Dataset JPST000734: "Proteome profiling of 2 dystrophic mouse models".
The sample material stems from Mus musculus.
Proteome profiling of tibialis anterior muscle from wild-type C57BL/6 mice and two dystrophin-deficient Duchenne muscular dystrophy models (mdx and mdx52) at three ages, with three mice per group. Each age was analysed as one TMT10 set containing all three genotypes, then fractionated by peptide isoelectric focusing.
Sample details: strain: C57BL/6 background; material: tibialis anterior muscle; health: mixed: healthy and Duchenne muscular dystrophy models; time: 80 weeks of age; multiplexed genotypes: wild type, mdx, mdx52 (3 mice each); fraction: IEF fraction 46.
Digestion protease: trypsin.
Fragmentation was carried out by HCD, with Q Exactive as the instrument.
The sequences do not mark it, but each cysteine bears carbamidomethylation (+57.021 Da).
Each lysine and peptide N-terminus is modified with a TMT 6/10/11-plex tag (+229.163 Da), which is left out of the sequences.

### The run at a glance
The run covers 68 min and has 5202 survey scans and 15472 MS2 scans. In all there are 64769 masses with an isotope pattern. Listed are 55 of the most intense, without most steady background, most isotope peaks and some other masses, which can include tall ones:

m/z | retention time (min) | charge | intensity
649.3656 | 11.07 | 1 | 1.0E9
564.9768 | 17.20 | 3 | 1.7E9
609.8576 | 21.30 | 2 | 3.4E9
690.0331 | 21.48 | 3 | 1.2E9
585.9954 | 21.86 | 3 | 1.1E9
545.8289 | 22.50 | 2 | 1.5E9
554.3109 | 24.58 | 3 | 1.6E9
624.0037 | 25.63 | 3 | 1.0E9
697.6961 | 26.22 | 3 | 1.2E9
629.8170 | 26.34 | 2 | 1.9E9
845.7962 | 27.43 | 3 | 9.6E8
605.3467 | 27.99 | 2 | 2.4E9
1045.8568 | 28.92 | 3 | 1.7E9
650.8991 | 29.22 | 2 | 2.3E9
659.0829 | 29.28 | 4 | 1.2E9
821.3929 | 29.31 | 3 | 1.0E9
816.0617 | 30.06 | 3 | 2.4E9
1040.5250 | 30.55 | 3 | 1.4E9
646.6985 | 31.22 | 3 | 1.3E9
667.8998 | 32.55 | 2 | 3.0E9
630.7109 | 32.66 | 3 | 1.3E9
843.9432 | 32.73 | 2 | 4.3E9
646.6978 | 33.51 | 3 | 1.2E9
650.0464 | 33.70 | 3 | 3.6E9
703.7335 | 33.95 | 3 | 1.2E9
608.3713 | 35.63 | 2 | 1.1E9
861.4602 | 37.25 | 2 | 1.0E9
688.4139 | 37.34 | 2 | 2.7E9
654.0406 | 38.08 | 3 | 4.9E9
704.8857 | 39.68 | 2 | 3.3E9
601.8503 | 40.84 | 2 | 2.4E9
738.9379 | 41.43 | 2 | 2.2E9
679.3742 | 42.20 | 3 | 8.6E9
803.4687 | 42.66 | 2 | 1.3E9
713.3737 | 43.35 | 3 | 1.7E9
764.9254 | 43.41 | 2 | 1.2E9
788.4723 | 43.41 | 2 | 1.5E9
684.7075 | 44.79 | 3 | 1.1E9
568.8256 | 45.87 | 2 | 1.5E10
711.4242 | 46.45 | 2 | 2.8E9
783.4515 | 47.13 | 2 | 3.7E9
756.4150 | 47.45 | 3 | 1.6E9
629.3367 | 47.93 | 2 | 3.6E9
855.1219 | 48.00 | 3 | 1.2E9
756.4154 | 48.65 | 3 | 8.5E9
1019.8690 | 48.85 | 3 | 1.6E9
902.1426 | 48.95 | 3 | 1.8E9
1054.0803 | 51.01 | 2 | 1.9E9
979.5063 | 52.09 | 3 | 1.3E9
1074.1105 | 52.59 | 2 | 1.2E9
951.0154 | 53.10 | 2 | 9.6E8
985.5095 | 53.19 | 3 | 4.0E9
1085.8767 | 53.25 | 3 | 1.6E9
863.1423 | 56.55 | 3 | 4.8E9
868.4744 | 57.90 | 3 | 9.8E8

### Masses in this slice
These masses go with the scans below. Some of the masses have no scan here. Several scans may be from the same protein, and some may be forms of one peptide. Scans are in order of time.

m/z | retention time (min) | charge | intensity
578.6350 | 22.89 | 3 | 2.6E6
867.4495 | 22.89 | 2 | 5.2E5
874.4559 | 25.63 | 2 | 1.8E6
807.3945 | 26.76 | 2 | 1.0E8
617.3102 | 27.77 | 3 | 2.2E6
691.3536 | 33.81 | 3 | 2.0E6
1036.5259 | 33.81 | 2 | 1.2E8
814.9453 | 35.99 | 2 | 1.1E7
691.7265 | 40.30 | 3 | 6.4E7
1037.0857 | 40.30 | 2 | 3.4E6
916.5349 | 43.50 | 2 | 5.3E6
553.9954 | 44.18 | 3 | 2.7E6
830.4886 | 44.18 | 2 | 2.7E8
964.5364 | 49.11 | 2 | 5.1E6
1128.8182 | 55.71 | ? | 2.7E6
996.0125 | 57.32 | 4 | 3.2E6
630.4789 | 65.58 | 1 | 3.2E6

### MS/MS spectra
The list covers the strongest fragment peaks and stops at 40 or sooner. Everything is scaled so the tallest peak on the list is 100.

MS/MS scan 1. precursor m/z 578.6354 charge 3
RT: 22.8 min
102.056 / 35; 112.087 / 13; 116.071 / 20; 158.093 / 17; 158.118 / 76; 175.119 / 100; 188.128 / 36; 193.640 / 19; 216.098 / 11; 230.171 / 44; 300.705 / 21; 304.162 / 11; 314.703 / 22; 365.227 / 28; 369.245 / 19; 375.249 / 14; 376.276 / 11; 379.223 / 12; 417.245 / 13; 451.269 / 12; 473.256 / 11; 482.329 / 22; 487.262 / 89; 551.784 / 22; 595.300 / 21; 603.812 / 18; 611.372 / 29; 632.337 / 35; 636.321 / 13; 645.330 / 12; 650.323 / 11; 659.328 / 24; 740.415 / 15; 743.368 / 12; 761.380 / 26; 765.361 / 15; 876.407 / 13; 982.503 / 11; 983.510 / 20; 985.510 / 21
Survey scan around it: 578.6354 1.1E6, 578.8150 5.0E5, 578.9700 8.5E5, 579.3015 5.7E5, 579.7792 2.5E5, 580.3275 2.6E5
Match: RLEETDESQLER (confidence 99%)
Protein: Titin (Ttn, A2ASS6)
Fragment matches:
| m/z | ion |
|---|---|
| 102.056 | immonium E |
| 112.087 | immonium R-NH3 |
| 158.093 | y1-NH3 |
| 175.119 | y1 |
| 193.640 | b1^2 |
| 216.098 | SQ internal |
| 230.171 | whole tag |
| 304.162 | y2 |
| 314.703 | b3^2 |
| 379.223 | b4^2 |
| 417.245 | y3 |
| 482.329 | b2-NH3 |
| 487.262 | b6^2 |
| 551.784 | b7^2 |
| 595.300 | b8^2 |
| 611.372 | b3-NH3 |
| 632.337 | y5 |
| 650.323 | b9-H2O^2 |
| 659.328 | b9^2 |
| 740.415 | b4-NH3 |
| 743.368 | y6-H2O |
| 761.380 | y6 |
| 876.407 | y7 |

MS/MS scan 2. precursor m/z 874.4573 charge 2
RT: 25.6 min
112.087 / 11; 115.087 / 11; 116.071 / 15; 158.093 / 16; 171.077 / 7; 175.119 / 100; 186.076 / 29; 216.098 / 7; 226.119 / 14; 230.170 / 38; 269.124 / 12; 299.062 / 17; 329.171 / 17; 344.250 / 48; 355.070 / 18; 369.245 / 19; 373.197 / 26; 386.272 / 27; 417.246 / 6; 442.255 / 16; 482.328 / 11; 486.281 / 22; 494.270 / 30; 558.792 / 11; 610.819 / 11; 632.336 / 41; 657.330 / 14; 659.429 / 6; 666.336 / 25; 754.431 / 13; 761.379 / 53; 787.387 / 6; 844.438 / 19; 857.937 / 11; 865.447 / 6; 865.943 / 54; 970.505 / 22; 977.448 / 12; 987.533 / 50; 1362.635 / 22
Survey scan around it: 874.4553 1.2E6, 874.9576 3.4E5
Match: RLE[Methyl]ETDESQLER (confidence 45%); RLEE[Methyl]TDESQLER (confidence 45%)
The peaks do not settle the modification site.
Protein: Titin (Ttn, A2ASS6)
Fragment matches under the best match:
| m/z | ion |
|---|---|
| 112.087 | immonium R-NH3 |
| 158.093 | y1-NH3 |
| 175.119 | y1 |
| 216.098 | SQ internal |
| 230.170 | whole tag |
| 386.272 | b1 |
| 417.246 | y3 |
| 482.328 | b2-NH3 |
| 494.270 | b6^2 |
| 558.792 | b7^2 |
| 632.336 | y5 |
| 657.330 | b9-H2O^2 |
| 666.336 | b9^2 |
| 754.431 | b4-NH3 |
| 761.379 | y6 |
| 865.447 | p-H2O^2 |
| 865.943 | p-NH3^2 |
| 970.505 | b6-NH3 |
| 977.448 | y8 |
| 987.533 | b6 |
| 1362.635 | y11 |

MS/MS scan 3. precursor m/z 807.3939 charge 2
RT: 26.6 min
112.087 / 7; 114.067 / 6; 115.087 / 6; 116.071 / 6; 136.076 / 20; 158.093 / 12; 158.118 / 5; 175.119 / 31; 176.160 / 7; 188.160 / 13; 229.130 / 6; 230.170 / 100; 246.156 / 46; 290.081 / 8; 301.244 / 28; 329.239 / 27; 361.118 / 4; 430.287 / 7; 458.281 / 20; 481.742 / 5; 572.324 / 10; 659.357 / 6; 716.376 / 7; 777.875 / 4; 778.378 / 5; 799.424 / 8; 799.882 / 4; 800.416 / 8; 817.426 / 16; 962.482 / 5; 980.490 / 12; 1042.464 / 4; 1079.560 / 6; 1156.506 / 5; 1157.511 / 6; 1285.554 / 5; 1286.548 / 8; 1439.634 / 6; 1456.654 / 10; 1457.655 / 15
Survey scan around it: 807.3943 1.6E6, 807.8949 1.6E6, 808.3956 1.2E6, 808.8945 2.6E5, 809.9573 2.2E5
Match: VENSGTYVCEAR (confidence 99%)
Protein: Titin (Ttn, A2ASS6)
Fragment matches:
| m/z | ion |
|---|---|
| 112.087 | immonium R-NH3 |
| 136.076 | immonium Y |
| 158.093 | y1-NH3 |
| 175.119 | y1 |
| 229.130 | y2-NH3 |
| 230.170 | whole tag |
| 246.156 | y2 |
| 290.081 | CE internal |
| 301.244 | a1 |
| 329.239 | b1 |
| 361.118 | CEA internal |
| 430.287 | a2 |
| 458.281 | b2 |
| 572.324 | b3 |
| 659.357 | b4 |
| 716.376 | b5 |
| 817.426 | b6 |
| 962.482 | b7-H2O |
| 980.490 | b7 |
| 1042.464 | y9 |
| 1079.560 | b8 |
| 1156.506 | y10 |
| 1157.511 | y10 isotope |
| 1285.554 | y11 |

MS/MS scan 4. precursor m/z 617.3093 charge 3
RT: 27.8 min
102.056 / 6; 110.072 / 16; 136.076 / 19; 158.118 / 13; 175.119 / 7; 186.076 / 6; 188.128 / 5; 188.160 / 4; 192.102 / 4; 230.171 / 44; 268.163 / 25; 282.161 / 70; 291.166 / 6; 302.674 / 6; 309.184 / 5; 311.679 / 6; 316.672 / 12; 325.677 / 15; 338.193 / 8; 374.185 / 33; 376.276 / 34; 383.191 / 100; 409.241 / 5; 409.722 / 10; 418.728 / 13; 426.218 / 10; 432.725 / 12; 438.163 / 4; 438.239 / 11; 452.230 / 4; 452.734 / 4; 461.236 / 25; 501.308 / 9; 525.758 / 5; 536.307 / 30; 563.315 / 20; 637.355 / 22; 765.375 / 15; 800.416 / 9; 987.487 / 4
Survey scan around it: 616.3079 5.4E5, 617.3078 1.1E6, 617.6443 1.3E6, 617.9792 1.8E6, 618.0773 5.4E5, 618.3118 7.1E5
Match: VD[Dehydrated]HSDVGEYTCK (confidence 85%)
Protein: Titin (Ttn, A2ASS6)
Fragment matches:
| m/z | ion |
|---|---|
| 102.056 | immonium E |
| 110.072 | immonium H |
| 136.076 | immonium Y |
| 230.171 | whole tag |
| 282.161 | b3^2 |
| 316.672 | b4-H2O^2 |
| 325.677 | b4^2 |
| 374.185 | b5-H2O^2 |
| 376.276 | y1 |
| 383.191 | b5^2 |
| 432.725 | b6^2 |
| 452.230 | b7-H2O^2 |
| 452.734 | b7-H2O^2 isotope |
| 461.236 | b7^2 |
| 525.758 | b8^2 |
| 536.307 | y2 |
| 563.315 | b3 |
| 637.355 | y3 |
| 765.375 | b5 |
| 800.416 | y4 |

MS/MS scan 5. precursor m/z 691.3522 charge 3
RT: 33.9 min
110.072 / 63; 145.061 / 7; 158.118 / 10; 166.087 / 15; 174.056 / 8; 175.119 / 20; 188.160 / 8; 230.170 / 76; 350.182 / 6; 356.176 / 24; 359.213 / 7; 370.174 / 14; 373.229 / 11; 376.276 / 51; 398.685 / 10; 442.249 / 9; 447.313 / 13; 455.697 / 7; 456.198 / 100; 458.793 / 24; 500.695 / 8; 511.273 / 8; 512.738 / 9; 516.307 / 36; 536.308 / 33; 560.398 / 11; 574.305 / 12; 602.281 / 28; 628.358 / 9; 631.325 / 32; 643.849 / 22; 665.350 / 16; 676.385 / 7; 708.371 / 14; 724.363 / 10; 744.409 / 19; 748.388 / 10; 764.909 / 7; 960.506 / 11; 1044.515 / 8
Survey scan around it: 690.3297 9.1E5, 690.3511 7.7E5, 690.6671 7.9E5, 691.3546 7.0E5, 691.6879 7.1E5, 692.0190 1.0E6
Match: ETNGLSGSSVVM[Oxidation]ECK (confidence 99%)
Protein: Titin (Ttn, A2ASS6)
Fragment matches:
| m/z | ion |
|---|---|
| 230.170 | whole tag |
| 359.213 | b1 |
| 376.276 | y1 |
| 442.249 | b2-H2O |
| 536.308 | y2 |
| 574.305 | b3 |
| 631.325 | b4 |
| 665.350 | y3 |
| 744.409 | b5 |
| 748.388 | y4-CH4SO |
| 1044.515 | b9-H2O |

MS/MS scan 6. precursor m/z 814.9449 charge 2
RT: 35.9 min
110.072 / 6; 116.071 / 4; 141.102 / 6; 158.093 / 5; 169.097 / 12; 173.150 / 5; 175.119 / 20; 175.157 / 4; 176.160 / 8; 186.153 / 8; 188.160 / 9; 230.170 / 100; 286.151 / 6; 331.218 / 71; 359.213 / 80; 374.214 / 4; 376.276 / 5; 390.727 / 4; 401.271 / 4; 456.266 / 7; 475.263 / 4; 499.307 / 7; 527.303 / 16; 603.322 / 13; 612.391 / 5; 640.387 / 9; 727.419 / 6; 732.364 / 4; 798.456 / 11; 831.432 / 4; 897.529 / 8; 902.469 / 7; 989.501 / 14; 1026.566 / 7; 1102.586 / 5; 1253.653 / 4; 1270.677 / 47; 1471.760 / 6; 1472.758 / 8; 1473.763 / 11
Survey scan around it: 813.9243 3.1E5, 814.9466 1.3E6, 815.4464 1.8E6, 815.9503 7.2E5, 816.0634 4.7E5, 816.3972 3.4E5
Match: EPAISAVEQTAQR (confidence 99%)
Protein: Titin (Ttn, A2ASS6)
Fragment matches:
| m/z | ion |
|---|---|
| 141.102 | PA-CO internal |
| 158.093 | y1-NH3 |
| 169.097 | PA internal |
| 175.119 | y1 |
| 230.170 | whole tag |
| 286.151 | y2-NH3 |
| 331.218 | a1 |
| 359.213 | b1 |
| 374.214 | y3 |
| 456.266 | b2 |
| 475.263 | y4 |
| 499.307 | a3 |
| 527.303 | b3 |
| 603.322 | y5 |
| 612.391 | a4 |
| 640.387 | b4 |
| 727.419 | b5 |
| 732.364 | y6 |
| 798.456 | b6 |
| 831.432 | y7 |
| 897.529 | b7 |
| 902.469 | y8 |
| 989.501 | y9 |
| 1026.566 | b8 |
| 1102.586 | y10 |
| 1253.653 | y12-NH3 |
| 1270.677 | y12 |

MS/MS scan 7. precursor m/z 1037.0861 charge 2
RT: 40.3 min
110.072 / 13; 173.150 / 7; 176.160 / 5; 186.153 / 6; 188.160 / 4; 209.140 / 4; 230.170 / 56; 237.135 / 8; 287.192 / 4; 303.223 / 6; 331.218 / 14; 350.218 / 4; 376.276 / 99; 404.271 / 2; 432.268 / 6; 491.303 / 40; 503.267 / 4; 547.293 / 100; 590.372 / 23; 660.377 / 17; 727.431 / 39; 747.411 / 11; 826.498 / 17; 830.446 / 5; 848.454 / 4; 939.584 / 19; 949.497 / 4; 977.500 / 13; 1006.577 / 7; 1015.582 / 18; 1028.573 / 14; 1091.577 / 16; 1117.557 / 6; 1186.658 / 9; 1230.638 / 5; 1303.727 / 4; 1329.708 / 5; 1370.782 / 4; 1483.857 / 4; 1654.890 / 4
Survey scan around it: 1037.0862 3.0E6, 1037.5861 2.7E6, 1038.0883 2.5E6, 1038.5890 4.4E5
Match: TTDISTERLVHVDK at M+1 (confidence 90%)
Protein: Titin (Ttn, A2ASS6)
Fragment matches:
| m/z | ion |
|---|---|
| 110.072 | immonium H |
| 209.140 | VH-CO internal |
| 230.170 | whole tag |
| 237.135 | VH internal |
| 303.223 | a1 |
| 331.218 | b1 |
| 350.218 | LVH internal |
| 376.276 | y1 |
| 404.271 | a2 |
| 432.268 | b2 |
| 491.303 | y2 |
| 547.293 | b3 |
| 590.372 | y3 |
| 660.377 | b4 |
| 727.431 | y4 |
| 747.411 | b5 |
| 826.498 | y5 |
| 830.446 | b6-H2O |
| 848.454 | b6 |
| 939.584 | y6 |
| 977.500 | b7 |

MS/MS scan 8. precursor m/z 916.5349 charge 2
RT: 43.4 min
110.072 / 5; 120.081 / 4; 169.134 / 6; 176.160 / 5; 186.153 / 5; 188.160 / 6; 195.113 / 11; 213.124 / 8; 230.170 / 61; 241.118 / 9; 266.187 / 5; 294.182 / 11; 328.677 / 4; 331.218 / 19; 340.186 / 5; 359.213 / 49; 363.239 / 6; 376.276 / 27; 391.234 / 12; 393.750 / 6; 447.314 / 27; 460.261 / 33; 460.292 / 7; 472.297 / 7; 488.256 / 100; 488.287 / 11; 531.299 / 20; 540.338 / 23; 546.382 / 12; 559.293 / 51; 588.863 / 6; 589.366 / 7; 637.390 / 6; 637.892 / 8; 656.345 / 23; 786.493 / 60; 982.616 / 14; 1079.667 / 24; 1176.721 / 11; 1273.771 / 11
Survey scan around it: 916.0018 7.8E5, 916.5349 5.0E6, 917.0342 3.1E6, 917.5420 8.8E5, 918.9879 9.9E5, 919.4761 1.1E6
Match: EEAPPPPVPE[Methyl]VAK (confidence 90%)
Protein: a variant or close relative of Titin (Ttn, A2ASS6)
Fragment matches:
| m/z | ion |
|---|---|
| 195.113 | PP internal |
| 213.124 | PE[Methyl]-CO internal |
| 230.170 | whole tag |
| 241.118 | PE[Methyl] internal |
| 294.182 | PPV internal |
| 331.218 | a1 |
| 340.186 | VPE[Methyl] internal |
| 359.213 | b1 |
| 376.276 | y1 |
| 391.234 | PPPV internal |
| 447.314 | y2 |
| 460.261 | a2 |
| 488.256 | b2 |
| 488.287 | PPPPV internal |
| 531.299 | a3 |
| 540.338 | y8^2 |
| 546.382 | y3 |
| 559.293 | b3 |
| 588.863 | y9^2 |
| 589.366 | y9^2 isotope |
| 637.390 | y10^2 |
| 637.892 | y10^2 isotope |
| 656.345 | b4 |
| 786.493 | y5 |
| 982.616 | y7 |
| 1079.667 | y8 |
| 1176.721 | y9 |
| 1273.771 | y10 |

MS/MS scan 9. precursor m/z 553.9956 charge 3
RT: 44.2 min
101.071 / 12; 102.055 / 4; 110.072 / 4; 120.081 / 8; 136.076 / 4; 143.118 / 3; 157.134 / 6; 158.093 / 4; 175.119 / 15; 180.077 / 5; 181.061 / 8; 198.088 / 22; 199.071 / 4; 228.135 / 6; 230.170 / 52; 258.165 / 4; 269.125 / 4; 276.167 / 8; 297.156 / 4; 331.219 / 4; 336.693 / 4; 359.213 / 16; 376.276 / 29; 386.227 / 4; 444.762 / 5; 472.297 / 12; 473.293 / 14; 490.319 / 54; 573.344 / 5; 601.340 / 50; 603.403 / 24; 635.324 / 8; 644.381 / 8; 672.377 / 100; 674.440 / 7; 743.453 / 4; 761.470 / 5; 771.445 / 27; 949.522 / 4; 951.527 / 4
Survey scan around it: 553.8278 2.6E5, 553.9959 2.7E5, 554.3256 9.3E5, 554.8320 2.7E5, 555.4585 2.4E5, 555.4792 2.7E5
Match: ELEAVQSAINK (confidence 99%)
Protein: Titin (Ttn, A2ASS6)
Fragment matches:
| m/z | ion |
|---|---|
| 101.071 | immonium Q |
| 102.055 | immonium E |
| 228.135 | VQ internal |
| 230.170 | whole tag |
| 331.219 | a1 |
| 359.213 | b1 |
| 376.276 | y1 |
| 472.297 | b2 |
| 473.293 | y2-NH3 |
| 490.319 | y2 |
| 573.344 | a3 |
| 601.340 | b3 |
| 603.403 | y3 |
| 644.381 | a4 |
| 672.377 | b4 |
| 674.440 | y4 |
| 743.453 | a5 |
| 761.470 | y5 |
| 771.445 | b5 |

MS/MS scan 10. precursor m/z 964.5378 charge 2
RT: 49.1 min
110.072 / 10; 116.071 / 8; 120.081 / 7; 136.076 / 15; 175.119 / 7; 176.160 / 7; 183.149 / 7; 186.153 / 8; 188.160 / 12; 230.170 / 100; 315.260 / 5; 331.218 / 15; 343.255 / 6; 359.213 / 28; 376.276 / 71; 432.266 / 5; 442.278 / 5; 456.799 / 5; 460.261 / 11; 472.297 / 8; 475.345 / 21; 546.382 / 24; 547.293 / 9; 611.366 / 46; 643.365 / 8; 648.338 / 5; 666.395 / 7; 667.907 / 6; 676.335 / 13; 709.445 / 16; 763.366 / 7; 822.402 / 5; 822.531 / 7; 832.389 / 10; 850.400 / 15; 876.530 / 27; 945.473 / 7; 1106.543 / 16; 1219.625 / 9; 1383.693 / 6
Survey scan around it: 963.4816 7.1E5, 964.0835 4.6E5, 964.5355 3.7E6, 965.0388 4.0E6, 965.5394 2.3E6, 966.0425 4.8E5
Match: ETSESSLE[Methyl]LYAVK (confidence 90%)
Protein: Titin (Ttn, A2ASS6)
Fragment matches:
| m/z | ion |
|---|---|
| 136.076 | immonium Y |
| 230.170 | whole tag |
| 331.218 | a1 |
| 359.213 | b1 |
| 376.276 | y1 |
| 432.266 | a2 |
| 460.261 | b2 |
| 475.345 | y2 |
| 546.382 | y3 |
| 547.293 | b3 |
| 648.338 | a4 |
| 676.335 | b4 |
| 709.445 | y4 |
| 763.366 | b5 |
| 822.402 | a6 |
| 822.531 | y5 |
| 832.389 | b6-H2O |
| 850.400 | b6 |
| 945.473 | b7-H2O |
| 1106.543 | b8 |
| 1219.625 | b9 |

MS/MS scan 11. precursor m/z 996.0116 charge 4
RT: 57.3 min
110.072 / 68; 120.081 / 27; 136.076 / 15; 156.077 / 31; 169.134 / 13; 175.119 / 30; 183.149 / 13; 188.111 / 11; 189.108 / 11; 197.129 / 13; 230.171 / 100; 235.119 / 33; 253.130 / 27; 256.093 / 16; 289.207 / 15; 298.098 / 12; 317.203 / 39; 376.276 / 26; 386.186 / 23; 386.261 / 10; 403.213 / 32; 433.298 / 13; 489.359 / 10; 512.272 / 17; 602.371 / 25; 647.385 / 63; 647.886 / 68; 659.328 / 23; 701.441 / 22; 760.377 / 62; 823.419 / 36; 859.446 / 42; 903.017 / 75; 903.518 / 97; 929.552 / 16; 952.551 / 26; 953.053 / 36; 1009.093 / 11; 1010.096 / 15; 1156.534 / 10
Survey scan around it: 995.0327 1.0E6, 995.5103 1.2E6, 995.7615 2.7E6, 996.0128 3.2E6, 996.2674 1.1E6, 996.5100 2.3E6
Match: SPFFDIKPVSIDVIAGESADFECHVTGAQPMR at M+2 (confidence 90%)
Protein: Titin (Ttn, A2ASS6)
Fragment matches:
| m/z | ion |
|---|---|
| 110.072 | immonium H |
| 120.081 | immonium F |
| 169.134 | PV-CO internal |
| 175.119 | y1 |
| 197.129 | PV internal |
| 230.171 | whole tag |
| 289.207 | a1 |
| 298.098 | CH internal |
| 317.203 | b1 |
| 386.186 | y10^3 |
| 386.261 | a2 |
| 403.213 | y3 |
| 512.272 | PVSID internal |
| 647.385 | b7^2 |
| 647.886 | b7^2 isotope |
| 659.328 | y6 |
| 760.377 | y7 |
| 823.419 | b5 |
| 859.446 | y8 |
| 903.017 | b12^2 |
| 903.518 | b12^2 isotope |
| 952.551 | b13^2 |
| 953.053 | b13^2 isotope |
| 1009.093 | b14^2 |
| 1156.534 | y10 |

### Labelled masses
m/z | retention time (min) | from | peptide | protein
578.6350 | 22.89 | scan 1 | RLEETDESQLER | Ttn
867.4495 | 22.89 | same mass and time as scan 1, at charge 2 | RLEETDESQLER | Ttn
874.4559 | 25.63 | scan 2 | RLE[Methyl]ETDESQLER (site uncertain) | Ttn
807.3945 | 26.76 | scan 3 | VENSGTYVCEAR | Ttn
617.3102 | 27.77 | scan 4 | VD[Dehydrated]HSDVGEYTCK | Ttn
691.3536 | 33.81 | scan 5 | ETNGLSGSSVVM[Oxidation]ECK | Ttn
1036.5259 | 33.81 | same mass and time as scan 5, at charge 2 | ETNGLSGSSVVM[Oxidation]ECK | Ttn
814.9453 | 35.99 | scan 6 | EPAISAVEQTAQR | Ttn
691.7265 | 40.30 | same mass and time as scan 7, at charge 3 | TTDISTERLVHVDK at M+1 | Ttn
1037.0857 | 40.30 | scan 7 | TTDISTERLVHVDK at M+1 | Ttn
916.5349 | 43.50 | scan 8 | EEAPPPPVPE[Methyl]VAK | a variant or close relative of Ttn
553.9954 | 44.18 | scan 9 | ELEAVQSAINK | Ttn
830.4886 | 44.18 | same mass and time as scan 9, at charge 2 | ELEAVQSAINK | Ttn
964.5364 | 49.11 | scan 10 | ETSESSLE[Methyl]LYAVK | Ttn
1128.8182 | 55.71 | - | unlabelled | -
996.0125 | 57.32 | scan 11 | SPFFDIKPVSIDVIAGESADFECHVTGAQPMR at M+2 | Ttn
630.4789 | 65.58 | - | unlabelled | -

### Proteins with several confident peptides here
- Scans 1, 2, 3, 4, 5, 6, 7, 8, 9, 10 and 11: 10 peptides of Titin (Ttn, A2ASS6) or of its close relatives.